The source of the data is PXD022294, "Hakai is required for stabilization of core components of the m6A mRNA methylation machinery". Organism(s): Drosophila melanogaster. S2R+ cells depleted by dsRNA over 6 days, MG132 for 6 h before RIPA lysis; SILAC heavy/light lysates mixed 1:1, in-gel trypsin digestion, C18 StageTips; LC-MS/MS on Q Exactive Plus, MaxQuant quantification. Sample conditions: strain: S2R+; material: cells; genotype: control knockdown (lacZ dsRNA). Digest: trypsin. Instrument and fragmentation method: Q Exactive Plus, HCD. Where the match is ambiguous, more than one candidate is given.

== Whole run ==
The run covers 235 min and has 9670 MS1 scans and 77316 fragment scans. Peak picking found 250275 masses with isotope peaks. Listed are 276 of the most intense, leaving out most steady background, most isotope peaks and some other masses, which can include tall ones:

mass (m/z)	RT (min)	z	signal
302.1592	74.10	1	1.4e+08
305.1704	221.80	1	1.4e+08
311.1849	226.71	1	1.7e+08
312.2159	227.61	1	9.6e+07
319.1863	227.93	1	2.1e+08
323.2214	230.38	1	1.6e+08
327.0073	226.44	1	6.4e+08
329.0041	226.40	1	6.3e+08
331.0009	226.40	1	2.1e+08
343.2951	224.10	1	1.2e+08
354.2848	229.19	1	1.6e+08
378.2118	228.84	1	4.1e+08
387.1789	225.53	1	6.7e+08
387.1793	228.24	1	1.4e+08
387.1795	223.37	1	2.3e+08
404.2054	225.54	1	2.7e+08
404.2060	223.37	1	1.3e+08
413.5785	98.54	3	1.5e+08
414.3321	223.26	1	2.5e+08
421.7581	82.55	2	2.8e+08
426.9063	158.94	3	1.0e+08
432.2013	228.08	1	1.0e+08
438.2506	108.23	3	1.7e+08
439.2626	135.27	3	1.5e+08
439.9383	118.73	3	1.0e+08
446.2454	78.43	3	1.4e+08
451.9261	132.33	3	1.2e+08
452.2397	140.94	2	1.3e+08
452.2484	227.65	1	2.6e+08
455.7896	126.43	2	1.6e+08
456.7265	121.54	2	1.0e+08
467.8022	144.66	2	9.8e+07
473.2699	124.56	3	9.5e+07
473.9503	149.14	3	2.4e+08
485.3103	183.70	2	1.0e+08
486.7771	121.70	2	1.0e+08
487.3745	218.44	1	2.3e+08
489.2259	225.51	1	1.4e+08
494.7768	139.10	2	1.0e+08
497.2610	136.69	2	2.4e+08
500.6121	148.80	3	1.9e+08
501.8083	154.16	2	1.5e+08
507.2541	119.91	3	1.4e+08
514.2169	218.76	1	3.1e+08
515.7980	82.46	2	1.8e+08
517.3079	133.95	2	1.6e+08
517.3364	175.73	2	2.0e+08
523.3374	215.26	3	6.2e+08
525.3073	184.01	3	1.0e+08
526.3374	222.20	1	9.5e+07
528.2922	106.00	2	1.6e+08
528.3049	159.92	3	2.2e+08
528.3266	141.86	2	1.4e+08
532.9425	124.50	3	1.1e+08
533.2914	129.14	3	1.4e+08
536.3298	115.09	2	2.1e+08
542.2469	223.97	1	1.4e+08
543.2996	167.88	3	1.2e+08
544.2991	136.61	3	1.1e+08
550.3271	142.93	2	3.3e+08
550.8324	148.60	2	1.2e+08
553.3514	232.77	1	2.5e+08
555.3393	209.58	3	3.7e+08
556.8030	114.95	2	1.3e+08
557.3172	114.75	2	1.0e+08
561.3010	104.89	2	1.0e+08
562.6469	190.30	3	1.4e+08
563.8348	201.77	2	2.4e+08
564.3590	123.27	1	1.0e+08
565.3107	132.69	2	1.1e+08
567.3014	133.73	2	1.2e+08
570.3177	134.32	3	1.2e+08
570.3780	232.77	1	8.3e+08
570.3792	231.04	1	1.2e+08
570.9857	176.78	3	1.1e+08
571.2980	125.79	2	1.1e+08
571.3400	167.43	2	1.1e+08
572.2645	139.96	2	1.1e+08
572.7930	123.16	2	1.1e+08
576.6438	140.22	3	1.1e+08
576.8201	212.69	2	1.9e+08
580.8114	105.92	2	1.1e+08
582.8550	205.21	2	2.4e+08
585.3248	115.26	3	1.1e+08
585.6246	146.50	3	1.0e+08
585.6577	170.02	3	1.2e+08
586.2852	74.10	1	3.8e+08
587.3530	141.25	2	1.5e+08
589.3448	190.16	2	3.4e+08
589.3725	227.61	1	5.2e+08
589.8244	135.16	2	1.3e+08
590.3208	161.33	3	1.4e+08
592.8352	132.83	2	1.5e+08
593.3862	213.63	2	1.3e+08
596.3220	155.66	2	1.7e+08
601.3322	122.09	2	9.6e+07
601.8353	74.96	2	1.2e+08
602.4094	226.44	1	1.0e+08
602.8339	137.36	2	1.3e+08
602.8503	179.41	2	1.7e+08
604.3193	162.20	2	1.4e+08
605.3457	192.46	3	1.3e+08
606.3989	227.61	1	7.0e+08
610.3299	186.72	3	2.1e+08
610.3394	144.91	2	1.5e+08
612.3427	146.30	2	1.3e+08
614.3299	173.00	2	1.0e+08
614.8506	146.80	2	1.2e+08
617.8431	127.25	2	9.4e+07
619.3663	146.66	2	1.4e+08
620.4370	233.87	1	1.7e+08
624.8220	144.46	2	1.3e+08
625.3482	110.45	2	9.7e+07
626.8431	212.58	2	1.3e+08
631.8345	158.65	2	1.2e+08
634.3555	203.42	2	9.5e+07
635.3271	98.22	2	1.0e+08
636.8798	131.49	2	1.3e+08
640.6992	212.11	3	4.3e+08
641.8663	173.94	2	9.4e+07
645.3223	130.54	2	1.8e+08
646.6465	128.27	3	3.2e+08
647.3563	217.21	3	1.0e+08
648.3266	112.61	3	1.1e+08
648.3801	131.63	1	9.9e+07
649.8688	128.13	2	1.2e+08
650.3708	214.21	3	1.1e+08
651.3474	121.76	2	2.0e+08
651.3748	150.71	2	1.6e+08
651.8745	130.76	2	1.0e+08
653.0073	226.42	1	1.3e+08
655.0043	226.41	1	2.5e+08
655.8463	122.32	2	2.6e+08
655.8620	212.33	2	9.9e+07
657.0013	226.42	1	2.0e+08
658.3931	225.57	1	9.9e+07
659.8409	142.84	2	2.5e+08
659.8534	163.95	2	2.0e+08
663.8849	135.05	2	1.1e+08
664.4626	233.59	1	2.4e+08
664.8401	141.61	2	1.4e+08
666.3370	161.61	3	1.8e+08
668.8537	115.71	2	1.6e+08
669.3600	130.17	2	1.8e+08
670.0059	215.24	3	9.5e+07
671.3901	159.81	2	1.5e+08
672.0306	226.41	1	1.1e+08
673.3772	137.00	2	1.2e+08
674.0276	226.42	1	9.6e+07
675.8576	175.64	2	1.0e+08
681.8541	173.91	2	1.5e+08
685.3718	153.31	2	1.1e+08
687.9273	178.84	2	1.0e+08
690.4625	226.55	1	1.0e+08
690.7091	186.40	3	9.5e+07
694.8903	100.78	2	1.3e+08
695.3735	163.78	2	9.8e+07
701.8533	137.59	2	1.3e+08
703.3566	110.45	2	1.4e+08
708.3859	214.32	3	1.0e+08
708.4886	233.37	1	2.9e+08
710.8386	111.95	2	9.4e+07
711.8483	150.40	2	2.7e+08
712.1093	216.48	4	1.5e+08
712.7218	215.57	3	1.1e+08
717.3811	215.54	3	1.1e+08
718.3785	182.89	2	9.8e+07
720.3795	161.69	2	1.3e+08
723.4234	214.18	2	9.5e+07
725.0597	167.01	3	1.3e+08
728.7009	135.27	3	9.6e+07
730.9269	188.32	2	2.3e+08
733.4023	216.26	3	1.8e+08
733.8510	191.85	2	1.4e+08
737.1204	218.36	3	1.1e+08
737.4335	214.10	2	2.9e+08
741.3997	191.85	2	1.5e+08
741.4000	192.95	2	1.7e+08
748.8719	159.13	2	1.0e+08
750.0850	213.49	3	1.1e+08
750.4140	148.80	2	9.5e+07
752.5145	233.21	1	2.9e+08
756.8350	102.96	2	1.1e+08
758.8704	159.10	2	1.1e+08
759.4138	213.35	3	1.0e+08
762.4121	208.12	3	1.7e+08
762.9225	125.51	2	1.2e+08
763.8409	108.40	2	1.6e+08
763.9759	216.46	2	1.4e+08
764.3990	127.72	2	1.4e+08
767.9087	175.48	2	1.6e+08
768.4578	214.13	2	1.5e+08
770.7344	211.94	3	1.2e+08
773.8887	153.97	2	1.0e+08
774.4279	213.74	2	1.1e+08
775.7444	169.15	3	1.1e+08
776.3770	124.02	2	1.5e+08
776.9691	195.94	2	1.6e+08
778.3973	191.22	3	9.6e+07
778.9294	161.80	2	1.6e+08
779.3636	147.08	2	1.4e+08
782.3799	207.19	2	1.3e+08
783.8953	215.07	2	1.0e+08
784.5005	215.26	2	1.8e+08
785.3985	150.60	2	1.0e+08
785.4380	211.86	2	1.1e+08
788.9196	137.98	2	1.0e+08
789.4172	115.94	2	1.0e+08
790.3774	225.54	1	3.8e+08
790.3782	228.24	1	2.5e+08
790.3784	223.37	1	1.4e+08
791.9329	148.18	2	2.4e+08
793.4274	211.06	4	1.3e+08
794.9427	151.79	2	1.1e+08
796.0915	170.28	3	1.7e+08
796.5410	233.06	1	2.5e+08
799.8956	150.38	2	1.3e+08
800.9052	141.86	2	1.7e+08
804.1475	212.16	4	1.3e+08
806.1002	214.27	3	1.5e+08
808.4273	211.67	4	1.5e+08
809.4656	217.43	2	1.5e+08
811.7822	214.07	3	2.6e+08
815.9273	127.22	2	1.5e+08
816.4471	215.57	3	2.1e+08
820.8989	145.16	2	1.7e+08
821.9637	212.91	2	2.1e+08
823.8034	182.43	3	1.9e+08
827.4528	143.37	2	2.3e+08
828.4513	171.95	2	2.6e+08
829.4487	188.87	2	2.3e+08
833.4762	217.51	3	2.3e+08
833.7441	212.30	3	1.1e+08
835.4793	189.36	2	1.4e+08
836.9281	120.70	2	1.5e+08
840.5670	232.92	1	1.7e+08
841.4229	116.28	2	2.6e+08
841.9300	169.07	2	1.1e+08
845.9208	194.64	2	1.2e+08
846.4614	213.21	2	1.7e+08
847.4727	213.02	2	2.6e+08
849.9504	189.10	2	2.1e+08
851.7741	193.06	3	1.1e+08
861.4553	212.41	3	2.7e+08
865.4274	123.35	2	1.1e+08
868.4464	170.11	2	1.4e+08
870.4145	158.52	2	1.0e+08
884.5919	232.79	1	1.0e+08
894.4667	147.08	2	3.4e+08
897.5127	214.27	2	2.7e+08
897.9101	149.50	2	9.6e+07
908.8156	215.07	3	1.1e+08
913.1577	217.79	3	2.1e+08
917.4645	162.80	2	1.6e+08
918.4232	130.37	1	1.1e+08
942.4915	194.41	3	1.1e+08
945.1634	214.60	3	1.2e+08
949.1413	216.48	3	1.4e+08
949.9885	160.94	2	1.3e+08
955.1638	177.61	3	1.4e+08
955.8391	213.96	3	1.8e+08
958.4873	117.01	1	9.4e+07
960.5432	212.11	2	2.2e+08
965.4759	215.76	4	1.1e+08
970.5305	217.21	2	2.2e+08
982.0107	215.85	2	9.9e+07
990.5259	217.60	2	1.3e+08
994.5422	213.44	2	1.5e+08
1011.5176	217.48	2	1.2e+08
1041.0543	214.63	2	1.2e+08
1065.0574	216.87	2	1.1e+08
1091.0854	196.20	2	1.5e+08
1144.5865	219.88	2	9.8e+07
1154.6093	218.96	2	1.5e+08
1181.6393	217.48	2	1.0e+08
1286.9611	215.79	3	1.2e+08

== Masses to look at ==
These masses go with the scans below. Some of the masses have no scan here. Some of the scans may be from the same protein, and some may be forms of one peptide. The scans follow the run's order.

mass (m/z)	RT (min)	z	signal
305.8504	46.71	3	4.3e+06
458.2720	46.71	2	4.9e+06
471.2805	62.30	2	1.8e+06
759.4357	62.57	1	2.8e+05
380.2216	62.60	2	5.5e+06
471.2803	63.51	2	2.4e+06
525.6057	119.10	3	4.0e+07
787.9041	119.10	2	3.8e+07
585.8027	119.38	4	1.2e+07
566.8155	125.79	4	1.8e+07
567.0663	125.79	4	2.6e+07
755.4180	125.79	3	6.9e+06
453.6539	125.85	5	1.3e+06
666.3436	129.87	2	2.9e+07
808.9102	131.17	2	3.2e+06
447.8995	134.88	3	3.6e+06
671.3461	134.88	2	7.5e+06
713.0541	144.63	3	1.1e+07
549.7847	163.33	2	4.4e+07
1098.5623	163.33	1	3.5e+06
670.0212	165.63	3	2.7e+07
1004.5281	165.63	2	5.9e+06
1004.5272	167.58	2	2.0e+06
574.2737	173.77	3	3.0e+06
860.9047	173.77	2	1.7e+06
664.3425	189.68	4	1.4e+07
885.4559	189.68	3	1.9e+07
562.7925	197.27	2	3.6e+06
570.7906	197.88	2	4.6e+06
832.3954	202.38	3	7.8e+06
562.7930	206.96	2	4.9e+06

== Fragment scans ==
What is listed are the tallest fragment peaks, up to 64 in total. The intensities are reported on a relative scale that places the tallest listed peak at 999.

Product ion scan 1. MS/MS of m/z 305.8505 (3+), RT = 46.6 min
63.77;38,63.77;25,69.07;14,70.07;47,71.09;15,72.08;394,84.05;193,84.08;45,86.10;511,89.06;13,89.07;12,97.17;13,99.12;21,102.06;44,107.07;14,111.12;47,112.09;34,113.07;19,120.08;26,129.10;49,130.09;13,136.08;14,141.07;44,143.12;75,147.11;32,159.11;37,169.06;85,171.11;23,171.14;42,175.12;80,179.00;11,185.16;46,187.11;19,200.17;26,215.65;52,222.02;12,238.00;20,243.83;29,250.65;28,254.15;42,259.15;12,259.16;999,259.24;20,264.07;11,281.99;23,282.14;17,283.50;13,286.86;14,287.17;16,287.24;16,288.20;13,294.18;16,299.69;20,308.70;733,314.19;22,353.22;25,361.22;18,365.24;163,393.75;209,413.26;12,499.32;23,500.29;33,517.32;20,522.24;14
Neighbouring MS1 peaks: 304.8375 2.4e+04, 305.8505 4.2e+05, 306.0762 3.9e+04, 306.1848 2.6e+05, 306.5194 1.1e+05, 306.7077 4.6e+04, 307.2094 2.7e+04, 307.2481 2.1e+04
Potential peptides:
1. EGLVSVRR: 0.99
Protein: Staphylococcal nuclease domain-containing protein 1 (Tudor-SN, Q9W0S7)
Assigned peaks: {"y1": 175.12, "y3^2+": 215.65, "y4": 517.32, "y4^2+": 259.16, "y5^2+": 308.70, "y6^2+": 365.24, "y6^3+": 243.83, "y7^2+": 393.75, "y2-17": 314.19, "y3-17": 413.26, "y4-17": 500.29, "y4-17^2+": 250.65, "y5-18^2+": 299.69, "b2-18": 169.06, "b3-18": 282.14, "a1": 102.06, "int. GL-28": 143.12, "int. VS-28": 159.11, "int. GL": 171.11, "int. VS": 187.11, "imm V": 72.08, "imm E-18": 84.05, "imm L/I": 86.10, "imm R-17": 112.09}

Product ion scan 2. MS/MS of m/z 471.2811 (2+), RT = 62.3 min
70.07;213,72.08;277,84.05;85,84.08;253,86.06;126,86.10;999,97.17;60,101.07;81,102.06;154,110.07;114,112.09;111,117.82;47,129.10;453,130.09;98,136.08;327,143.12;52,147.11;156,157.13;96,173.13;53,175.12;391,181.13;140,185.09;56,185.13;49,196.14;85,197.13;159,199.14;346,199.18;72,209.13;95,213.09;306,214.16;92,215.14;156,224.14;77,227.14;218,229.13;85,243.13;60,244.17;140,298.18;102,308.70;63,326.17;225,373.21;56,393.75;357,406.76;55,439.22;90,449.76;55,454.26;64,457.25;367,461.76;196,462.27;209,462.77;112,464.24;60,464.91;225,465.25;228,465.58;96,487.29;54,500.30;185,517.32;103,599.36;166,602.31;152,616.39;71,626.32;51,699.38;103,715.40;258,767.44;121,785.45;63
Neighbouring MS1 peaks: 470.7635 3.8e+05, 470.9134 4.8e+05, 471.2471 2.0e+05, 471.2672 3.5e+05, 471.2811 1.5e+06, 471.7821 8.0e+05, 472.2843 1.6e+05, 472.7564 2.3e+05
Against scan 1, the neutral mass is about 26.02 Da heavier. Recurring here: that scan's y1, y4, y5^2+ and y7^2+.
Potential peptides:
1. (+26.02)-EGLVSVRR: 0.85
2. something else: 0.15
Protein: Staphylococcal nuclease domain-containing protein 1 (Tudor-SN, Q9W0S7)
Assigned peaks: {"y1": 175.12, "y4": 517.32, "y5": 616.39, "y5^2+": 308.70, "y7^2+": 393.75, "b2": 213.09, "b3": 326.17, "b7": 767.44, "y4-17": 500.30, "y5-17": 599.36, "a2": 185.09, "a3": 298.18, "imm V": 72.08, "imm E-18": 84.05, "imm L/I": 86.10, "imm E": 102.06, "imm R-17": 112.09}

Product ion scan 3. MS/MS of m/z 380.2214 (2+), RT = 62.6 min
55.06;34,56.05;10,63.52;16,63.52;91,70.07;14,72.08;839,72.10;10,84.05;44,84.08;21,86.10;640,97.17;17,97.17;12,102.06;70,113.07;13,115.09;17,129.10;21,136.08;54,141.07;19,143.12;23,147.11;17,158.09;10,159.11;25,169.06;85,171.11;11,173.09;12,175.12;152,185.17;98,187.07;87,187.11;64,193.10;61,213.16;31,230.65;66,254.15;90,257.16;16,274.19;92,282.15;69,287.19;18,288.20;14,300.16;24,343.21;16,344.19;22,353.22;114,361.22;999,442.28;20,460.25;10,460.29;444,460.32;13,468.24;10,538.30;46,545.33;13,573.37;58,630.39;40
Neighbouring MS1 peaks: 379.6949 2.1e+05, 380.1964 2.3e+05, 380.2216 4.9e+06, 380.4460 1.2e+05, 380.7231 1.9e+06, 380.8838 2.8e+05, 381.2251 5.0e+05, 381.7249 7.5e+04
Against scan 1, this peptide measures about 156.10 Da lighter. The peaks in common include scan 1's y1. Moved by the same mass, divided by the ion's charge: that scan's y4 to 361.22 (y3 here), y5^2+ to 230.65 (y4^2+ here), y6^2+ to 287.19 (y5^2+ here).
Potential peptides:
1. EGLVSVR: 0.95
Protein: Staphylococcal nuclease domain-containing protein 1 (Tudor-SN, Q9W0S7)
Assigned peaks: {"y1": 175.12, "y2": 274.19, "y3": 361.22, "y4": 460.29, "y4^2+": 230.65, "y5": 573.37, "y5^2+": 287.19, "y6": 630.39, "b2": 187.07, "b3": 300.16, "y1-17": 158.09, "y2-17": 257.16, "y3-18": 343.21, "y3-17": 344.19, "y4-18": 442.28, "b2-18": 169.06, "b3-18": 282.15, "b5-18": 468.24, "a1": 102.06, "int. GL-28": 143.12, "int. VS-28": 159.11, "int. GL": 171.11, "int. LV-28": 185.17, "int. VS": 187.11, "int. LV": 213.16, "imm V": 72.08, "imm E-18": 84.05, "imm L/I": 86.10}

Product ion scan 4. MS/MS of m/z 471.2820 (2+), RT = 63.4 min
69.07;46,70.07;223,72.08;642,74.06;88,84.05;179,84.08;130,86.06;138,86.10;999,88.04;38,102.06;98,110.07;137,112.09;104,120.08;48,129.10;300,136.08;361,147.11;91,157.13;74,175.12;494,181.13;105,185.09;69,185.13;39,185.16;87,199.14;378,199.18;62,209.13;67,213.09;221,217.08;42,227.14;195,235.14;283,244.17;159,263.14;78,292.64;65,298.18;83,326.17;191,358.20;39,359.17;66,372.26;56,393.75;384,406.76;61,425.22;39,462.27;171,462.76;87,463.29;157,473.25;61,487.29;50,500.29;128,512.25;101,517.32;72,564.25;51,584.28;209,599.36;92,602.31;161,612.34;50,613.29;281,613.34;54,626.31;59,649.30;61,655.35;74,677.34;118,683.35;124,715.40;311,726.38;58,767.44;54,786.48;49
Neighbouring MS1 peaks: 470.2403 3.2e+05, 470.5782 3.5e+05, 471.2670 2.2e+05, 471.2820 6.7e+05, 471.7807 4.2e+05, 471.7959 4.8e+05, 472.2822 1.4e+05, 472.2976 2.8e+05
Same precursor as scan 2. Recurring here: scan 2's b2, b3, b7, y1, y4 and y7^2+.
Potential peptides:
1. (+26.02)-EGLVSVRR: 0.85
2. something else: 0.15
Protein: Staphylococcal nuclease domain-containing protein 1 (Tudor-SN, Q9W0S7)
Assigned peaks: {"y1": 175.12, "y4": 517.32, "y7^2+": 393.75, "b2": 213.09, "b3": 326.17, "b7": 767.44, "y4-17": 500.29, "y5-17": 599.36, "a2": 185.09, "a3": 298.18, "parent-18^2+": 462.27, "parent-17^2+": 462.76, "imm V": 72.08, "imm E-18": 84.05, "imm L/I": 86.10, "imm E": 102.06, "imm R-17": 112.09}

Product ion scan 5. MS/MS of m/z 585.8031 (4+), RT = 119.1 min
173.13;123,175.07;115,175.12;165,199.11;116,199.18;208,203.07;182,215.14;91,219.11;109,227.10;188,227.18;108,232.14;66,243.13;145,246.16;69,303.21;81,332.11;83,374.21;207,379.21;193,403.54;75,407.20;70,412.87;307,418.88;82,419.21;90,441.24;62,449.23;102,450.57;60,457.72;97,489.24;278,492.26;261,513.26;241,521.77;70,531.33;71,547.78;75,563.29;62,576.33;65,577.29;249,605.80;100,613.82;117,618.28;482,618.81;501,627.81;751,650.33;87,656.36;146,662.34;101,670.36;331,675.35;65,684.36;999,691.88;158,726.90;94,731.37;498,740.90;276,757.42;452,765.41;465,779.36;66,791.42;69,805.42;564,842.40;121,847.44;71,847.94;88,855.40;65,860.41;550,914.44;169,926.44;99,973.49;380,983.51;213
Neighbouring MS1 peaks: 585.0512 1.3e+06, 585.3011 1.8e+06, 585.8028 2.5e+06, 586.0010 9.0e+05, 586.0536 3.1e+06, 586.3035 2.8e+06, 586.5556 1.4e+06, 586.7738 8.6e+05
Potential peptides:
1. REGRPTAEQQTLIELEDQAR: 0.99
Protein: Staphylococcal nuclease domain-containing protein 1 (Tudor-SN, Q9W0S7)
Assigned peaks: {"y1": 175.12, "y2": 246.16, "y3": 374.21, "y4": 489.24, "y5": 618.28, "y6": 731.37, "y7": 860.41, "y8": 973.49, "b8^2+": 449.23, "b9^2+": 513.26, "b10^2+": 577.29, "b11^2+": 627.81, "b11^3+": 418.88, "b12^2+": 684.36, "b13^2+": 740.90, "b14^2+": 805.42, "y7-18": 842.40, "b11-18^2+": 618.81, "b12-18^2+": 675.35, "int. PT": 199.11, "int. LI-28": 199.18, "int. TL": 215.14, "int. LI": 227.18, "int. IE": 243.13, "b11^3+ isotope": 419.21}

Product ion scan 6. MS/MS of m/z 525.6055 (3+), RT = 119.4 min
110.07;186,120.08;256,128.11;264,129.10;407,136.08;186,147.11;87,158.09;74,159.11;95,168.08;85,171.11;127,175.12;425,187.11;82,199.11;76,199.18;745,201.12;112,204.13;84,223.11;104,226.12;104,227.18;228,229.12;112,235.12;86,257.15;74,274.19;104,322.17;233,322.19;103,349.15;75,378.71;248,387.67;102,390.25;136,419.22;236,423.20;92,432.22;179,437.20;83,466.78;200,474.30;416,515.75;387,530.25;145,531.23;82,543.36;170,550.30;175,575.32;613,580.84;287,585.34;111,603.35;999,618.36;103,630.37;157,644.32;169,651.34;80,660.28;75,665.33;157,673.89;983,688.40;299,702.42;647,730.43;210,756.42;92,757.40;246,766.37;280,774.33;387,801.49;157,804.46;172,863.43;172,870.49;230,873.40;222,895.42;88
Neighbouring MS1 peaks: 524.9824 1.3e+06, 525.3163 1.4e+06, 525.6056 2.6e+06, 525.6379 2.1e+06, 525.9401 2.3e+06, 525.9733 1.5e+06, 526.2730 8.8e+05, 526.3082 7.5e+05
Potential peptides:
1. DKETGENVVESIVR: 0.98
Protein: Staphylococcal nuclease domain-containing protein 1 (Tudor-SN, Q9W0S7)
Assigned peaks: {"y1": 175.12, "y2": 274.19, "y4": 474.30, "y5": 603.35, "y6": 702.42, "y7": 801.49, "b6": 660.28, "b7": 774.33, "b7^2+": 387.67, "b8": 873.40, "b8^2+": 437.20, "y1-17": 158.09, "y5-18": 585.34, "b2-18": 226.12}

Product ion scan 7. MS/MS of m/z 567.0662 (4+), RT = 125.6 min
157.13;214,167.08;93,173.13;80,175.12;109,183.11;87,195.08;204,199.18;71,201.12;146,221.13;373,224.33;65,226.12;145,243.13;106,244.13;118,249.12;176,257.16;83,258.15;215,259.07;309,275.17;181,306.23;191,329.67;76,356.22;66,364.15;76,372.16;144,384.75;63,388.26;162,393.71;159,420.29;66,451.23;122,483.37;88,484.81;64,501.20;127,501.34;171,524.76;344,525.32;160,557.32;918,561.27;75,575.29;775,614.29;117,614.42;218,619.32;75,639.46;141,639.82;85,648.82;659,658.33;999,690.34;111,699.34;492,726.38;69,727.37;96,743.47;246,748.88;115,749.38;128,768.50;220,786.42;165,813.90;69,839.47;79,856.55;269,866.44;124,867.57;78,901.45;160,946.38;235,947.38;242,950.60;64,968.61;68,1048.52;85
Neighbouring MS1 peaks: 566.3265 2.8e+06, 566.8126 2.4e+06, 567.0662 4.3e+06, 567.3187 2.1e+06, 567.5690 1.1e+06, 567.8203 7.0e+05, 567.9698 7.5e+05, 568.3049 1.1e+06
Potential peptides:
1. KKLIGVEVTFTFDKPANSNR with an M+1 precursor: 0.99
Protein: Staphylococcal nuclease domain-containing protein 1 (Tudor-SN, Q9W0S7)
Assigned peaks: {"y1": 175.12, "y5": 561.27, "y6": 658.33, "y6^2+": 329.67, "y7": 786.42, "y7^2+": 393.71, "y8": 901.45, "y8^2+": 451.23, "y9": 1048.52, "y9^2+": 524.76, "y10^2+": 575.29, "y11^2+": 648.82, "y12^2+": 699.34, "y13^2+": 748.88, "b4": 483.37, "b6": 639.46, "b7": 768.50, "b7^2+": 384.75, "b8": 867.57, "b9": 968.61, "b9^2+": 484.81, "y11-18^2+": 639.82, "y12-18^2+": 690.34, "b9-18": 950.60, "int. VT-28": 173.13, "int. VT-18": 183.11, "int. VT": 201.12, "int. TF-28": 221.13, "int. DK": 244.13, "int. TF": 249.12, "int. TFD": 364.15, "y13^2+ isotope": 749.38}

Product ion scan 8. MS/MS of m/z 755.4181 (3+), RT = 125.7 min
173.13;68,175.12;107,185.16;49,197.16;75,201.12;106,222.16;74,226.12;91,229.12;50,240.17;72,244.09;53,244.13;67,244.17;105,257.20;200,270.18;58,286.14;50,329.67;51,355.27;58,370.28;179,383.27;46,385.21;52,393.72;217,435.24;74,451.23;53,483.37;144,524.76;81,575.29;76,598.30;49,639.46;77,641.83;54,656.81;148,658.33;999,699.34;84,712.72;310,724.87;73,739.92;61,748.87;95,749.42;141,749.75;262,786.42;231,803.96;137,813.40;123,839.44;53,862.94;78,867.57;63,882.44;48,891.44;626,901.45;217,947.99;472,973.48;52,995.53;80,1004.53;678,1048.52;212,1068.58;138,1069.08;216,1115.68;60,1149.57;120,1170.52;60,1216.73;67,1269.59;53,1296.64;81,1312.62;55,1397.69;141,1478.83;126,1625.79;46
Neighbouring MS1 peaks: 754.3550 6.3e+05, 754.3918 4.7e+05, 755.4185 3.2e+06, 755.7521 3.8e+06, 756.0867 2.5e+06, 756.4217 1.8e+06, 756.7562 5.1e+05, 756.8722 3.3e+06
Potential peptides:
1. KKLIGVEVTFTFDKPANSNR: 0.99
Protein: Staphylococcal nuclease domain-containing protein 1 (Tudor-SN, Q9W0S7)
Assigned peaks: {"y1": 175.12, "y6": 658.33, "y6^2+": 329.67, "y7": 786.42, "y7^2+": 393.72, "y8": 901.45, "y8^2+": 451.23, "y9": 1048.52, "y9^2+": 524.76, "y10": 1149.57, "y10^2+": 575.29, "y11": 1296.64, "y12": 1397.69, "y12^2+": 699.34, "y13^2+": 748.87, "y14": 1625.79, "y14^2+": 813.40, "y15^2+": 862.94, "y16^2+": 891.44, "y17^2+": 947.99, "y18^2+": 1004.53, "y19^2+": 1068.58, "y19^3+": 712.72, "b2": 257.20, "b3": 370.28, "b4": 483.37, "b6": 639.46, "b8": 867.57, "b10": 1115.68, "b11": 1216.73, "b13": 1478.83, "b13^2+": 739.92, "b14^2+": 803.96, "y16-18^2+": 882.44, "y18-18^2+": 995.53, "b2-17": 240.17, "parent-18^3+": 749.42, "parent-17^3+": 749.75, "int. VT-28": 173.13, "int. VT": 201.12, "int. VE": 229.12, "int. DK": 244.13, "int. IGV": 270.18, "int. GVE": 286.14, "int. KLI": 355.27, "int. LIGV": 383.27, "int. GVEV": 385.21, "y19^2+ isotope": 1069.08}

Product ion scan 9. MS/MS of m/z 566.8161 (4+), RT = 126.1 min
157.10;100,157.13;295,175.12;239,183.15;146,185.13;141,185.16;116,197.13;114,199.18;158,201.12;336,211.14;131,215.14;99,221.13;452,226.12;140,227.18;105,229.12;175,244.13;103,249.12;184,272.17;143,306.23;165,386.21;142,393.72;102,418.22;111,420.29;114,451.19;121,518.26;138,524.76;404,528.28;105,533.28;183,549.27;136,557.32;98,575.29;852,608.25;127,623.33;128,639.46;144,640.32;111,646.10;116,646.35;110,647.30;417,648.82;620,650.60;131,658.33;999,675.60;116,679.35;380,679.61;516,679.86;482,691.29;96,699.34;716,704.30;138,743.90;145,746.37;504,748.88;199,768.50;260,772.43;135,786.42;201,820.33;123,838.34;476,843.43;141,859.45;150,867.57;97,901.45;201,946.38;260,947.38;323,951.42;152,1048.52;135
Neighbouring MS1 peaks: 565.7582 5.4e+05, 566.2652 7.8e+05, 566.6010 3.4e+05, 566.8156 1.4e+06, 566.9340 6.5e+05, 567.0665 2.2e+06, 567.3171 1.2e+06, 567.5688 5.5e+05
The same neutral mass as scan 8, in a different charge state and at about the same time. Recurring here: scan 8's y7, y7^2+, y8, y9, y9^2+, y10^2+, y12^2+ and y13^2+.
Potential peptides:
1. KKLIGVEVTFTFDKPANSNR: 0.99
Protein: Staphylococcal nuclease domain-containing protein 1 (Tudor-SN, Q9W0S7)
Assigned peaks: {"y1": 175.12, "y6": 658.33, "y7": 786.42, "y7^2+": 393.72, "y8": 901.45, "y9": 1048.52, "y9^2+": 524.76, "y10^2+": 575.29, "y11^2+": 648.82, "y12^2+": 699.34, "y13^2+": 748.88, "b6": 639.46, "b7": 768.50, "b8": 867.57, "y6-18": 640.32}

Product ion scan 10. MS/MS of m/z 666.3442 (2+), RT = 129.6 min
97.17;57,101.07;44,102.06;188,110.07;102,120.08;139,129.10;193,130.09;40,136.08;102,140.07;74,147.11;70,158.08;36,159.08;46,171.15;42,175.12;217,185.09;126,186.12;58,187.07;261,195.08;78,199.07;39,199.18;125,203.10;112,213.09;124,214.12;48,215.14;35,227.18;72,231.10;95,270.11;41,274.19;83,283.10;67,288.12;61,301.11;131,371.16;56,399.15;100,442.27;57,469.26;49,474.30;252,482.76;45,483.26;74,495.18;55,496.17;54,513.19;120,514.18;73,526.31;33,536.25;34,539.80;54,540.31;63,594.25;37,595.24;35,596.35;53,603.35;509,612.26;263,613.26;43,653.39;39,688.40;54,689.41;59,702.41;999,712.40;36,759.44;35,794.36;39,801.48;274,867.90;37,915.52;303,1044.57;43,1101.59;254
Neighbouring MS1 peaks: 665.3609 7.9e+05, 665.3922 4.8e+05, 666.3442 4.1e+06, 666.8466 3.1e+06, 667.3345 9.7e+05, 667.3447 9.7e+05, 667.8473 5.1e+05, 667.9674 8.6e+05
Compared with scan 6, the neutral mass is about 243.12 Da lighter. Recurring here: scan 6's y1, y2, y4, y5, y6 and y7.
Potential peptides:
1. ETGENVVESIVR: 0.99
Protein: Staphylococcal nuclease domain-containing protein 1 (Tudor-SN, Q9W0S7)
Assigned peaks: {"y1": 175.12, "y2": 274.19, "y4": 474.30, "y5": 603.35, "y6": 702.41, "y7": 801.48, "y8": 915.52, "y9": 1044.57, "y10": 1101.59, "b2": 231.10, "b3": 288.12, "b2-18": 213.09, "b3-18": 270.11, "b4-18": 399.15, "b5-18": 513.19, "b5-17": 514.18, "b6-18": 612.26, "a1": 102.06, "a2": 203.10, "int. TG": 159.08, "int. NV-28": 186.12, "int. GE": 187.07, "int. NV": 214.12, "int. GEN-18": 283.10, "int. GEN": 301.11}

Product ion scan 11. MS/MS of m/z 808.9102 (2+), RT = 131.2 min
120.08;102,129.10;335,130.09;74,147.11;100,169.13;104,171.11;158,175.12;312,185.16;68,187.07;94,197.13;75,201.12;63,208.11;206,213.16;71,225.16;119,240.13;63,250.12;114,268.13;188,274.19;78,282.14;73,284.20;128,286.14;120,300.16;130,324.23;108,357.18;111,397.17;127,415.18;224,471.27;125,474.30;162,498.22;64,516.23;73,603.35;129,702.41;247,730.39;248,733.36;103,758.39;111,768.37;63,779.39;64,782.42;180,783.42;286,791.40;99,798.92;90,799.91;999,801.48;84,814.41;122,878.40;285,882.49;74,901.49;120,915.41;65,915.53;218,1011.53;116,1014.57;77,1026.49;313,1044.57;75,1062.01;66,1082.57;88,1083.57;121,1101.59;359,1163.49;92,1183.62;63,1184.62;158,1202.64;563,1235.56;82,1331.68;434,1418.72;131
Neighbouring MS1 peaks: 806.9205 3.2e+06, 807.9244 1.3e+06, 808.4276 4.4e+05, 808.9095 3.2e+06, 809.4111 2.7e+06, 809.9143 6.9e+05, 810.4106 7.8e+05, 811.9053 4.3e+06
Relative to scan 6, this peptide measures about 42.01 Da heavier. The peaks in common include scan 6's y1, y2, y4, y5, y6 and y7. Shifted by that mass: scan 6's b8 to 915.41.
Potential peptides:
1. (+42.01)-DKETGENVVESIVR: 0.90
Protein: Staphylococcal nuclease domain-containing protein 1 (Tudor-SN, Q9W0S7)
Assigned peaks: {"y1": 175.12, "y2": 274.19, "y4": 474.30, "y5": 603.35, "y6": 702.41, "y7": 801.48, "y8": 915.53, "y9": 1044.57, "y10": 1101.59, "y11": 1202.64, "y12": 1331.68, "y13^2+": 730.39, "b2": 286.14, "b3": 415.18, "b4": 516.23, "b8": 915.41, "y10-18": 1083.57, "y11-18": 1184.62, "b2-18": 268.13, "b3-18": 397.17, "b4-18": 498.22, "parent-18^2+": 799.91, "int. IV-28": 185.16, "int. GE": 187.07, "int. SI": 201.12, "int. IV": 213.16}

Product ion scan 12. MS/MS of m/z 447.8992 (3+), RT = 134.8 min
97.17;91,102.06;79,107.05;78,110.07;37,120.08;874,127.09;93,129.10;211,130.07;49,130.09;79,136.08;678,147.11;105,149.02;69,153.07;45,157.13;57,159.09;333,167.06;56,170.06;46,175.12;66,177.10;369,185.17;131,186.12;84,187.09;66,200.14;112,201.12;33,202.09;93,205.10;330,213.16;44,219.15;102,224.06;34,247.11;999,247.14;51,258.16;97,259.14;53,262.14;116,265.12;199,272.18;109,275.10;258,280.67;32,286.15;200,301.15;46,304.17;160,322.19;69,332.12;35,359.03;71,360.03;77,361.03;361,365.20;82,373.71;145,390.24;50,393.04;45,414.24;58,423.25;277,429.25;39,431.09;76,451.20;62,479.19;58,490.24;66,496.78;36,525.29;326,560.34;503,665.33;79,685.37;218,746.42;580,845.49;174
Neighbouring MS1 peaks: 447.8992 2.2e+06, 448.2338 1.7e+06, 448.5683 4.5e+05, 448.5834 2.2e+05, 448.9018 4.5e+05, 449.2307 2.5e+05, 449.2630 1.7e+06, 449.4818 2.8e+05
Potential peptides:
1. EYGFVWIGKDK: 0.99
Protein: Staphylococcal nuclease domain-containing protein 1 (Tudor-SN, Q9W0S7)
Assigned peaks: {"y1": 147.11, "y2": 262.14, "y3": 390.24, "y5": 560.34, "y5^2+": 280.67, "y6": 746.42, "y6^2+": 373.71, "y7": 845.49, "y7^2+": 423.25, "y8^2+": 496.78, "y9^2+": 525.29, "y1-18": 129.10, "y1-17": 130.09, "y4-18": 429.25, "y6-17^2+": 365.20, "b2-18": 275.10, "b3-18": 332.12, "b4-18": 479.19, "a1": 102.06, "a2": 265.12, "int. GF-28": 177.10, "int. GK": 186.12, "int. GF": 205.10, "int. FV-28": 219.15, "int. FV": 247.14, "int. VW-28": 258.16, "int. VW": 286.15, "int. GKD": 301.15, "int. GFV": 304.17, "int. IGKD": 414.24, "int. GFVW": 490.24, "imm F": 120.08, "imm Y": 136.08, "imm W": 159.09}

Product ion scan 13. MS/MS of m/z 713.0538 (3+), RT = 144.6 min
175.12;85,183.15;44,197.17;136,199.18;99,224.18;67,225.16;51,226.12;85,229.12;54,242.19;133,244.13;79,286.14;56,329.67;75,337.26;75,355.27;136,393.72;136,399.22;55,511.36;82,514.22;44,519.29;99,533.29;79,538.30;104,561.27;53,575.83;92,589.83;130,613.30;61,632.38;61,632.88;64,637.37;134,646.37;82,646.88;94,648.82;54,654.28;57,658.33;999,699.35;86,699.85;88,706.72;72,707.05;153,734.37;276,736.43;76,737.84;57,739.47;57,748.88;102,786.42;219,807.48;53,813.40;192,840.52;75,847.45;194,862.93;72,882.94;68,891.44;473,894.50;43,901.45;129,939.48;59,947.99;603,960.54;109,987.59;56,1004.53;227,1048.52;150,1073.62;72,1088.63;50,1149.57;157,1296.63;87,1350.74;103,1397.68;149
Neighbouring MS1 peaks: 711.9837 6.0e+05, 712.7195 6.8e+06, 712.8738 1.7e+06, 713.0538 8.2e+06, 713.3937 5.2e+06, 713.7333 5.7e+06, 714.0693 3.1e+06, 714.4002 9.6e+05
Potential peptides:
1. KLIGVEVTFTFDKPANSNR with an M+1 precursor: 0.99
Protein: Staphylococcal nuclease domain-containing protein 1 (Tudor-SN, Q9W0S7)
Assigned peaks: {"y1": 175.12, "y5": 561.27, "y6": 658.33, "y6^2+": 329.67, "y7": 786.42, "y7^2+": 393.72, "y8": 901.45, "y9": 1048.52, "y10": 1149.57, "y11": 1296.63, "y11^2+": 648.82, "y12": 1397.68, "y12^2+": 699.35, "y13^2+": 748.88, "y14^2+": 813.40, "y15^2+": 862.93, "y16^2+": 891.44, "y17^2+": 947.99, "y18^2+": 1004.53, "b2": 242.19, "b3": 355.27, "b5": 511.36, "b7": 739.47, "b8": 840.52, "b9": 987.59, "b10": 1088.63, "b12": 1350.74, "y16-17^2+": 882.94, "y17-17^2+": 939.48, "b2-18": 224.18, "b2-17": 225.16, "b3-18": 337.26, "parent-18^3+": 706.72, "parent-17^3+": 707.05, "int. VE": 229.12, "int. DK": 244.13, "int. GVE": 286.14, "int. IGVE": 399.22, "y12^2+ isotope": 699.85}

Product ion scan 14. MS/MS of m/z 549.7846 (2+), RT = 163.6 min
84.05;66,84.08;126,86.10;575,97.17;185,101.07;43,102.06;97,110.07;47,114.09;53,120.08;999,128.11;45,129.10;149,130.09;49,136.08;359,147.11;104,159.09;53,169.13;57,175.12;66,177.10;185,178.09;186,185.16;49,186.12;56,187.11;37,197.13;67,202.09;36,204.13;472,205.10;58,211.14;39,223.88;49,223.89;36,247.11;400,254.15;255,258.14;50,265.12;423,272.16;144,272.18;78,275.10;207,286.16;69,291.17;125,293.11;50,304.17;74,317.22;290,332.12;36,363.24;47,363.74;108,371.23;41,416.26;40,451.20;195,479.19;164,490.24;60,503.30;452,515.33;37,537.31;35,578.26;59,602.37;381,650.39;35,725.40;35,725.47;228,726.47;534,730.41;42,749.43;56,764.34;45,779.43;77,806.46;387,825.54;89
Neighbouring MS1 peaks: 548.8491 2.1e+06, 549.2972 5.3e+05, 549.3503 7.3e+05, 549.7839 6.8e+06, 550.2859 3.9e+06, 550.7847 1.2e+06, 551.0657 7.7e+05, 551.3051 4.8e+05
Against scan 12, the neutral mass is about 243.12 Da lighter. The peaks in common include scan 12's y1. Shifted by that mass: that scan's y5 to 317.22 (y3 here), y6 to 503.30 (y4 here), y7 to 602.37 (y5 here).
Potential peptides:
1. EYGFVWIGK: 0.99
Protein: Staphylococcal nuclease domain-containing protein 1 (Tudor-SN, Q9W0S7)
Assigned peaks: {"y1": 147.11, "y2": 204.13, "y3": 317.22, "y4": 503.30, "y5": 602.37, "y6": 749.43, "y7": 806.46, "b2": 293.11, "y1-18": 129.10, "y1-17": 130.09, "y2-18": 186.12, "y2-17": 187.11, "b2-18": 275.10, "b3-18": 332.12, "b4-18": 479.19, "b5-18": 578.26, "b6-18": 764.34, "a1": 102.06, "a2": 265.12, "int. GF-28": 177.10, "int. GF": 205.10, "int. VW": 286.16, "int. GFV": 304.17, "int. GFVW": 490.24, "imm E-18": 84.05, "imm K-17": 84.08, "imm L/I": 86.10, "imm F": 120.08, "imm Y": 136.08, "imm W": 159.09}
Apparently also in the isolation window: ASIVPLVAGLR [z=2] - y1 175.12, b3 272.16, b4 371.23, y4 416.26, y5 515.33, y7 725.47

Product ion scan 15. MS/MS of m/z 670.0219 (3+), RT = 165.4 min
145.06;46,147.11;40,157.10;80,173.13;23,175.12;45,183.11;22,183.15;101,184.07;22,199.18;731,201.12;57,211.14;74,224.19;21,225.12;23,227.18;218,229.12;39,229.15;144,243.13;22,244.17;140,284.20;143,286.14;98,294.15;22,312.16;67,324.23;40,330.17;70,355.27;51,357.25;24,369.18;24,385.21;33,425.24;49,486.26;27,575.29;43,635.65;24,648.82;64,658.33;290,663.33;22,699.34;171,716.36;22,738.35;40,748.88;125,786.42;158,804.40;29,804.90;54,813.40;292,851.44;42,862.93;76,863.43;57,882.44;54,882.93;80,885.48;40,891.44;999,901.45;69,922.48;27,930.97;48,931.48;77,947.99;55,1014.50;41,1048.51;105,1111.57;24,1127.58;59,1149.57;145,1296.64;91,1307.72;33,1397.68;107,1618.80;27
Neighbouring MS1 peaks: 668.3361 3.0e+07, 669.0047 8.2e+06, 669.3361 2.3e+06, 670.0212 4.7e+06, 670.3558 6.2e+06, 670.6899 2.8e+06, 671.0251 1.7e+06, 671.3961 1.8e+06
Compared with scan 8, this peptide measures about 256.19 Da lighter. Shared peaks include scan 8's y11, y12, y12^2+, y13^2+, y14^2+, y15^2+, y16^2+ and y17^2+. Shifted by that mass: that scan's b4 to 227.18 (b2 here).
Potential peptides:
1. LIGVEVTFTFDKPANSNR: 0.99
Protein: Staphylococcal nuclease domain-containing protein 1 (Tudor-SN, Q9W0S7)
Assigned peaks: {"y1": 175.12, "y6": 658.33, "y7": 786.42, "y8": 901.45, "y9": 1048.51, "y10": 1149.57, "y10^2+": 575.29, "y11": 1296.64, "y11^2+": 648.82, "y12": 1397.68, "y12^2+": 699.34, "y13^2+": 748.88, "y14^2+": 813.40, "y15^2+": 862.93, "y16^2+": 891.44, "y17^2+": 947.99, "b2": 227.18, "b3": 284.20, "y14-18^2+": 804.40, "y16-18^2+": 882.44, "y16-17^2+": 882.93, "a2": 199.18, "int. GV": 157.10, "int. VT-28": 173.13, "int. VT-18": 183.11, "int. VT": 201.12, "int. VE": 229.12, "int. GVE": 286.14, "int. EVT-18": 312.16, "int. EVT": 330.17, "int. GVEV": 385.21, "y14-18^2+ isotope": 804.90}

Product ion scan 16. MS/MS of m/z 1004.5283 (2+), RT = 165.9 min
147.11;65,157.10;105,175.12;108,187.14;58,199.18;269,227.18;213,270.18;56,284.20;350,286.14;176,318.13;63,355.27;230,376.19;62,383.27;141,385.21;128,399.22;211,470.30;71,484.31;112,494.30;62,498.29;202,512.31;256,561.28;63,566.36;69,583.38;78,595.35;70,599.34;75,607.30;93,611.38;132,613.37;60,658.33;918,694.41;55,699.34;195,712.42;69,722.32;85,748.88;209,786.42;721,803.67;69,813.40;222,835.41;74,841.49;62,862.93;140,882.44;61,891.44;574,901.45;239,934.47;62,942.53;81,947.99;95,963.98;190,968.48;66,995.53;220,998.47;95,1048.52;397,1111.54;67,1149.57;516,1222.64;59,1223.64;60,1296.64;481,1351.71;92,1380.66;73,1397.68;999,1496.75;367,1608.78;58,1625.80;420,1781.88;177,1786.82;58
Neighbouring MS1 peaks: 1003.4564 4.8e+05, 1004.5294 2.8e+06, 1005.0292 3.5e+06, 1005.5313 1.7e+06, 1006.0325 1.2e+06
Same neutral mass as scan 15, in a different charge state and at about the same time. Shared peaks include scan 15's y11, y12, y12^2+, y13^2+, y14^2+, y15^2+, y16^2+ and y17^2+.
Potential peptides:
1. LIGVEVTFTFDKPANSNR: 0.99
Protein: Staphylococcal nuclease domain-containing protein 1 (Tudor-SN, Q9W0S7)
Assigned peaks: {"y1": 175.12, "y3": 376.19, "y5": 561.28, "y6": 658.33, "y7": 786.42, "y8": 901.45, "y9": 1048.52, "y10": 1149.57, "y11": 1296.64, "y12": 1397.68, "y12^2+": 699.34, "y13": 1496.75, "y13^2+": 748.88, "y14": 1625.80, "y14^2+": 813.40, "y15^2+": 862.93, "y16": 1781.88, "y16^2+": 891.44, "y17^2+": 947.99, "b2": 227.18, "b3": 284.20, "b4": 383.27, "b5": 512.31, "b6": 611.38, "b7": 712.42, "b11": 1222.64, "y12-17": 1380.66, "y14-17": 1608.78, "y16-18^2+": 882.44, "b5-18": 494.30, "b7-18": 694.41, "b8-18": 841.49, "b9-18": 942.53, "a2": 199.18, "a4": 355.27, "a5": 484.31, "a6": 583.38, "parent-18^2+": 995.53, "int. GV": 157.10, "int. IGV": 270.18, "int. GVE": 286.14, "int. GVEV": 385.21, "int. IGVE": 399.22, "b11 isotope": 1223.64}

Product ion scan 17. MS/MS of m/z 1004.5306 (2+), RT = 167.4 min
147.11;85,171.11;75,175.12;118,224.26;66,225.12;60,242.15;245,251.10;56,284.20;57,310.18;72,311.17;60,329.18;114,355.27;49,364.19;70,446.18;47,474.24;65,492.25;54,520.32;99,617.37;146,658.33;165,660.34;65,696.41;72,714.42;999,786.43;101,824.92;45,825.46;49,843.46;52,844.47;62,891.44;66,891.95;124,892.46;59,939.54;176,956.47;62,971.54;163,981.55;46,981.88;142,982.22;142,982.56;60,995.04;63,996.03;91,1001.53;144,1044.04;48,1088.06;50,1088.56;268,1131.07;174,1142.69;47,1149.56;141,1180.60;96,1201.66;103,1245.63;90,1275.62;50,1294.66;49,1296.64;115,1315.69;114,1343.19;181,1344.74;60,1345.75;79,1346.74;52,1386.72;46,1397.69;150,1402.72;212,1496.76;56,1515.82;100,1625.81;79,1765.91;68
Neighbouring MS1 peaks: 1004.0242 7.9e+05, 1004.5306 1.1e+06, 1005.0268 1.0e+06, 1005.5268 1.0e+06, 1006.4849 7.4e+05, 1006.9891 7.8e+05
Same neutral mass as scan 15, at another charge, but 2 min later. Shared peaks include scan 15's b3, y1, y6, y7, y10, y11, y12 and y16^2+.
Potential peptides:
1. LIGVEVTFTFDKPANSNR: 0.99
Protein: Staphylococcal nuclease domain-containing protein 1 (Tudor-SN, Q9W0S7)
Assigned peaks: {"y1": 175.12, "y6": 658.33, "y7": 786.43, "y10": 1149.56, "y11": 1296.64, "y12": 1397.69, "y13": 1496.76, "y14": 1625.81, "y16^2+": 891.44, "b3": 284.20, "parent-17^2+": 996.03, "y16^2+ isotope": 891.95}
Apparently also in the isolation window: LQSYLSNLSSAEPPPIYK [z=2] - y1 147.11, b2 242.15, y2 310.18, b3 329.18, b4 492.25, y4 520.32, y5 617.37, y6 714.42, y7 843.46, y9 1001.53, y10 1088.56, y12 1315.69, y13 1402.72, y14 1515.82, y16 1765.91

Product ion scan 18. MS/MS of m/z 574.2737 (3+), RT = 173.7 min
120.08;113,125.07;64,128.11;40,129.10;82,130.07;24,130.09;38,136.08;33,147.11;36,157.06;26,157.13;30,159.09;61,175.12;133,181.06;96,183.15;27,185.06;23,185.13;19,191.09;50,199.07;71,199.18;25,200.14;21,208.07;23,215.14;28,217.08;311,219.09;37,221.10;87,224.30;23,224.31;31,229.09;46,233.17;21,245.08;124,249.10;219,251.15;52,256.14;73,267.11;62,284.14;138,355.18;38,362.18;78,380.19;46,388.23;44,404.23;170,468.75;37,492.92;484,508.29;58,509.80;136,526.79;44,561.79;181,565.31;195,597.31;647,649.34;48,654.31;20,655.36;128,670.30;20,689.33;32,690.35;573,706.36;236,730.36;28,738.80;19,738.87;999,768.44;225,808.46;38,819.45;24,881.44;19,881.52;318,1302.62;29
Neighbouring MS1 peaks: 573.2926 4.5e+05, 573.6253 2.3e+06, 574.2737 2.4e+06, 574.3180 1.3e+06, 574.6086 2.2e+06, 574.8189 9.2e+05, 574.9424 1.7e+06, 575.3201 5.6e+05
Potential peptides:
1. DEPWAWESREFLR: 0.99
Protein: Staphylococcal nuclease domain-containing protein 1 (Tudor-SN, Q9W0S7)
Assigned peaks: {"y1": 175.12, "y6^2+": 404.23, "y7^2+": 468.75, "y8^2+": 561.79, "y9^2+": 597.31, "y10^2+": 690.35, "y11^2+": 738.87, "y11^3+": 492.92, "b2": 245.08, "y11-17^2+": 730.36, "a2": 217.08, "int. PW-28": 256.14, "int. PW": 284.14, "int. PWA": 355.18, "int. PWAWE": 670.30, "imm F": 120.08, "imm W": 159.09}
Apparently also in the isolation window: NNSELLNNLGNFVNR [z=3] - b2 229.09, y3 388.23, y5 649.34, y6 706.36, y7 819.45

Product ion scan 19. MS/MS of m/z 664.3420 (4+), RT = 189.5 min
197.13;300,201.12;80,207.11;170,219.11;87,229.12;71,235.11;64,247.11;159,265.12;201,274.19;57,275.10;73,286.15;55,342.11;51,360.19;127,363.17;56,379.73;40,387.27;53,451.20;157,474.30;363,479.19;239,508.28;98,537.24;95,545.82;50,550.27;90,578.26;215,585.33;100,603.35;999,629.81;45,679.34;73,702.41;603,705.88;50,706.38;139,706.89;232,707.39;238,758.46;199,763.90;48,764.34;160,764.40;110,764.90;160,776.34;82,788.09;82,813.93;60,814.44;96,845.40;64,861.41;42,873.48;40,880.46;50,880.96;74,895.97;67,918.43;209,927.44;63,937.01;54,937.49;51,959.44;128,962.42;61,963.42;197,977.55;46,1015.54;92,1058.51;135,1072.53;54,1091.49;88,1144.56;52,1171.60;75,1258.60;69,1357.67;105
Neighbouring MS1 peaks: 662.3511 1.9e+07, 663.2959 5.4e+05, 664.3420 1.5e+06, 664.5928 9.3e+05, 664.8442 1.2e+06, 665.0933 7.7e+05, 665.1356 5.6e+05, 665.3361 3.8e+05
Compared with scan 6, this peptide measures about 1079.54 Da heavier. Recurring here: scan 6's y2, y4, y5 and y6. Moved by the same mass, divided by the ion's charge: that scan's b7^2+ to 927.44 (b16^2+ here).
Potential peptides:
1. EYGFVWIGKDKETGENVVESIVR: 0.90
Protein: Staphylococcal nuclease domain-containing protein 1 (Tudor-SN, Q9W0S7)
Assigned peaks: {"y2": 274.19, "y3": 387.27, "y4": 474.30, "y5": 603.35, "y6": 702.41, "y16^2+": 880.46, "y17^2+": 937.01, "y21^3+": 788.09, "b16^2+": 927.44, "y5-18": 585.33, "b2-18": 275.10, "b4-18": 479.19, "b5-18": 578.26, "b6-18": 764.34, "b15-18^2+": 861.41, "b16-18^2+": 918.43, "a2": 265.12, "int. SI": 201.12, "int. VE": 229.12, "int. VW": 286.15, "y16^2+ isotope": 880.96}

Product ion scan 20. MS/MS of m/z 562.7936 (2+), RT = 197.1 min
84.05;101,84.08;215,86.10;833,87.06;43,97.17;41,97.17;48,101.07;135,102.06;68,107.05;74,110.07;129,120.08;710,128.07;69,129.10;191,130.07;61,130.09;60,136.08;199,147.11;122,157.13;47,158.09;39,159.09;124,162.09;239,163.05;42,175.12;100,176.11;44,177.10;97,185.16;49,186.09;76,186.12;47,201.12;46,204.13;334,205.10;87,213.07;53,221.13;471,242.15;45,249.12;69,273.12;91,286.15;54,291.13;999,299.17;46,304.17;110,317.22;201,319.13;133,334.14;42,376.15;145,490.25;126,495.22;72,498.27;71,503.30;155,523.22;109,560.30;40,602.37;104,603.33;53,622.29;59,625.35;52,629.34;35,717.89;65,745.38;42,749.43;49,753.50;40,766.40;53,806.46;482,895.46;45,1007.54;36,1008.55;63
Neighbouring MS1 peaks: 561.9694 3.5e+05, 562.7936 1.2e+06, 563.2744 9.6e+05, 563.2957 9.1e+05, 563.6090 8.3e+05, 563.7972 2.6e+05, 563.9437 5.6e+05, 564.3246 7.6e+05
Against scan 14, this peptide measures about 26.02 Da heavier. Shared peaks include scan 14's y1, y2, y3, y4, y5, y6 and y7. Shifted by that mass: scan 14's b2 to 319.13.
Potential peptides:
1. (+26.02)-EYGFVWIGK: 0.90
Protein: Staphylococcal nuclease domain-containing protein 1 (Tudor-SN, Q9W0S7)
Assigned peaks: {"y1": 147.11, "y2": 204.13, "y3": 317.22, "y4": 503.30, "y5": 602.37, "y6": 749.43, "y7": 806.46, "b2": 319.13, "b3": 376.15, "b4": 523.22, "b5": 622.29, "y1-18": 129.10, "y1-17": 130.09, "y2-18": 186.12, "a1": 128.07, "a2": 291.13, "a4": 495.22, "int. GF-28": 177.10, "int. GF": 205.10, "int. VW": 286.15, "int. GFV": 304.17, "int. GFVW": 490.25, "imm E-18": 84.05, "imm K-17": 84.08, "imm L/I": 86.10, "imm E": 102.06, "imm F": 120.08, "imm Y": 136.08, "imm W": 159.09}

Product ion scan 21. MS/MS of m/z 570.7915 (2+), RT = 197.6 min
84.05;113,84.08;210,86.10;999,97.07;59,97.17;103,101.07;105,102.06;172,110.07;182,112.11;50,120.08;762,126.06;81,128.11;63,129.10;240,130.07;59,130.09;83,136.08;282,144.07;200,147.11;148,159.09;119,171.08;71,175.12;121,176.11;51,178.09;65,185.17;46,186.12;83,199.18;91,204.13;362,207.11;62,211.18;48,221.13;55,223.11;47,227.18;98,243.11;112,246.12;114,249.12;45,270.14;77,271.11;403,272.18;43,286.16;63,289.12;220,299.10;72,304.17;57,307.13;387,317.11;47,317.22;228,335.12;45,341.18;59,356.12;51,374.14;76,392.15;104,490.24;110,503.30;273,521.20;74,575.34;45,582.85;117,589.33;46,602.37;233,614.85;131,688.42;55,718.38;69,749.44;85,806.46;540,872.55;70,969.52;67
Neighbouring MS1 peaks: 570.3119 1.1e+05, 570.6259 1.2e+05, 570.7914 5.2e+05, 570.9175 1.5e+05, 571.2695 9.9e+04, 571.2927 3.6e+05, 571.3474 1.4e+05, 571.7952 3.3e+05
Against scan 14, this peptide measures about 42.01 Da heavier. Recurring here: that scan's y1, y2, y3, y4, y5, y6 and y7. Shifted by that mass: scan 14's b2 to 335.12.
Potential peptides:
1. (+42.01)-EYGFVWIGK: 0.75
2. something else: 0.25
Protein: Staphylococcal nuclease domain-containing protein 1 (Tudor-SN, Q9W0S7), if the peptide is right
Assigned peaks: {"y1": 147.11, "y2": 204.13, "y3": 317.22, "y4": 503.30, "y5": 602.37, "y6": 749.44, "y7": 806.46, "y8": 969.52, "b2": 335.12, "b3": 392.15, "y1-18": 129.10, "y1-17": 130.09, "y2-18": 186.12, "b2-18": 317.11, "b3-18": 374.14, "b4-18": 521.20, "a1": 144.07, "a2": 307.13, "int. VW": 286.16, "int. GFV": 304.17, "int. GFVW": 490.24, "imm E-18": 84.05, "imm K-17": 84.08, "imm L/I": 86.10, "imm E": 102.06, "imm F": 120.08, "imm Y": 136.08, "imm W": 159.09}

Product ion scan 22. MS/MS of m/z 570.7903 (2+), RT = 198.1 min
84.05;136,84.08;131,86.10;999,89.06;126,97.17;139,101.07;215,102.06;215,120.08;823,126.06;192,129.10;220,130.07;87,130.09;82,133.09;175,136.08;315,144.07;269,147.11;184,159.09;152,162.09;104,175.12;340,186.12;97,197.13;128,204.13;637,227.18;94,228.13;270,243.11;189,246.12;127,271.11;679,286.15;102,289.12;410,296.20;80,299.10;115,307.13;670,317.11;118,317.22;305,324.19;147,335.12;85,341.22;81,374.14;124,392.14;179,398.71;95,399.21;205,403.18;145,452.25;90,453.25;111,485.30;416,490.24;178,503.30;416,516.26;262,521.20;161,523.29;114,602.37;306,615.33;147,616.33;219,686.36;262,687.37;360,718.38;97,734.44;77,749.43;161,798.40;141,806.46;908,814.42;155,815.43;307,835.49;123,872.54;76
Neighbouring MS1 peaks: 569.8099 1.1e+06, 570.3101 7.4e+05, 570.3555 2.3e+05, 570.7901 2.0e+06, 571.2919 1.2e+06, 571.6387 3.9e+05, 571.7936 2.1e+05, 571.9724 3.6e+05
Against scan 14, the neutral mass is about 42.01 Da heavier. Recurring here: scan 14's y1, y2, y3, y4, y5, y6 and y7. Moved by the same mass: that scan's b2 to 335.12.
Potential peptides:
1. (+42.01)-EYGFVWIGK: 0.60
2. something else: 0.40
Protein: Staphylococcal nuclease domain-containing protein 1 (Tudor-SN, Q9W0S7), if the peptide is right
Assigned peaks: {"y1": 147.11, "y2": 204.13, "y3": 317.22, "y4": 503.30, "y5": 602.37, "y6": 749.43, "y7": 806.46, "b2": 335.12, "b3": 392.14, "y1-18": 129.10, "y1-17": 130.09, "y2-18": 186.12, "b2-18": 317.11, "b3-18": 374.14, "b4-18": 521.20, "a1": 144.07, "a2": 307.13, "int. VW": 286.15, "int. GFVW": 490.24, "imm E-18": 84.05, "imm K-17": 84.08, "imm L/I": 86.10, "imm E": 102.06, "imm F": 120.08, "imm Y": 136.08, "imm W": 159.09}

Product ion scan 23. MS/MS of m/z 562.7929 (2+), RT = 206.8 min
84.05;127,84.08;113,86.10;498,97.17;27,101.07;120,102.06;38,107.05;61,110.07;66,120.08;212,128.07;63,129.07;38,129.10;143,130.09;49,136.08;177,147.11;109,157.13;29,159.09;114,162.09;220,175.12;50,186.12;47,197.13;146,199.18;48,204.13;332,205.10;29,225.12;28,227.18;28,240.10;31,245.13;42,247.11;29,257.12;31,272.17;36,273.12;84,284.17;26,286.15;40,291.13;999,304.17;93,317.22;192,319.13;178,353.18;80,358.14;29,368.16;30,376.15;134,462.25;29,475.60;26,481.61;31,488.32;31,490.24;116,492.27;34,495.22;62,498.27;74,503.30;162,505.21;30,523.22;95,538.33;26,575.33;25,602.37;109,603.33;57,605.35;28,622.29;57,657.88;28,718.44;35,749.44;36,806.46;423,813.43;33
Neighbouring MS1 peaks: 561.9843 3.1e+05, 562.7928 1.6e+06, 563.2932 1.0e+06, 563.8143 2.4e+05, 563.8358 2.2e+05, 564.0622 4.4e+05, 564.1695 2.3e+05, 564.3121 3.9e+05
Same precursor as scan 20, but 10 min later. Shared peaks include that scan's b5, y1, y2, y3, y4, y5, y6 and y7.
Potential peptides:
1. (+26.02)-EYGFVWIGK: 0.85
2. something else: 0.15
Protein: Staphylococcal nuclease domain-containing protein 1 (Tudor-SN, Q9W0S7)
Assigned peaks: {"y1": 147.11, "y2": 204.13, "y3": 317.22, "y4": 503.30, "y5": 602.37, "y6": 749.44, "y7": 806.46, "b2": 319.13, "b3": 376.15, "b4": 523.22, "b5": 622.29, "y1-18": 129.10, "y1-17": 130.09, "y2-18": 186.12, "b3-18": 358.14, "b4-18": 505.21, "a1": 128.07, "a2": 291.13, "a4": 495.22, "int. GF": 205.10, "int. VW": 286.15, "int. GFV": 304.17, "int. GFVW": 490.24, "imm E-18": 84.05, "imm K-17": 84.08, "imm L/I": 86.10, "imm E": 102.06, "imm F": 120.08, "imm Y": 136.08, "imm W": 159.09}

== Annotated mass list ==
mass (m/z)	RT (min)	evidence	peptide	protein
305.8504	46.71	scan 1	EGLVSVRR	Tudor-SN
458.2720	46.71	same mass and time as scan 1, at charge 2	EGLVSVRR	Tudor-SN
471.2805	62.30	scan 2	(+26.02)-EGLVSVRR	Tudor-SN
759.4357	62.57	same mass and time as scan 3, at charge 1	EGLVSVR	Tudor-SN
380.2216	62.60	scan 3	EGLVSVR	Tudor-SN
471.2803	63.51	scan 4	(+26.02)-EGLVSVRR	Tudor-SN
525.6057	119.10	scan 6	DKETGENVVESIVR	Tudor-SN
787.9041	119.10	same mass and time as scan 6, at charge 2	DKETGENVVESIVR	Tudor-SN
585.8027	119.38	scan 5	REGRPTAEQQTLIELEDQAR	Tudor-SN
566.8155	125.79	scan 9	KKLIGVEVTFTFDKPANSNR	Tudor-SN
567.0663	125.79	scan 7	KKLIGVEVTFTFDKPANSNR with an M+1 precursor	Tudor-SN
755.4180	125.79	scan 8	KKLIGVEVTFTFDKPANSNR	Tudor-SN
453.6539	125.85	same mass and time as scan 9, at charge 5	KKLIGVEVTFTFDKPANSNR	Tudor-SN
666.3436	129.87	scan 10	ETGENVVESIVR	Tudor-SN
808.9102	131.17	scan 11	(+42.01)-DKETGENVVESIVR	Tudor-SN
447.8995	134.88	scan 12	EYGFVWIGKDK	Tudor-SN
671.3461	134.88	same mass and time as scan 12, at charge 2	EYGFVWIGKDK	Tudor-SN
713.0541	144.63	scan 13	KLIGVEVTFTFDKPANSNR with an M+1 precursor	Tudor-SN
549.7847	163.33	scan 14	EYGFVWIGK	Tudor-SN
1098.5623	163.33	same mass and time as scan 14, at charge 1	EYGFVWIGK	Tudor-SN
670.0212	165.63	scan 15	LIGVEVTFTFDKPANSNR	Tudor-SN
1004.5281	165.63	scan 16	LIGVEVTFTFDKPANSNR	Tudor-SN
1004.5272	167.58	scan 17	LIGVEVTFTFDKPANSNR	Tudor-SN
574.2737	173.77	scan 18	DEPWAWESREFLR	Tudor-SN
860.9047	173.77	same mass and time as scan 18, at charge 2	DEPWAWESREFLR	Tudor-SN
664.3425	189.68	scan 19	EYGFVWIGKDKETGENVVESIVR	Tudor-SN
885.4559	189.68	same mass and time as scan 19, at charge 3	EYGFVWIGKDKETGENVVESIVR	Tudor-SN
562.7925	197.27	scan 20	(+26.02)-EYGFVWIGK	Tudor-SN
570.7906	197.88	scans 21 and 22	(+42.01)-EYGFVWIGK (uncertain)	Tudor-SN, if the peptide is right
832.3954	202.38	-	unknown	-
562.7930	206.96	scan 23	(+26.02)-EYGFVWIGK	Tudor-SN

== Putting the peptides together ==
- Scans 1, 2, 3, 4, 5, 6, 7, 8, 9, 10, 11, 12, 13, 14, 15, 16, 17, 18, 19, 20 and 23: 12 peptides of Staphylococcal nuclease domain-containing protein 1 (Tudor-SN, Q9W0S7). These scans cover residues 76-158 of its 926 residues. Scans 21 and 22 may belong here too.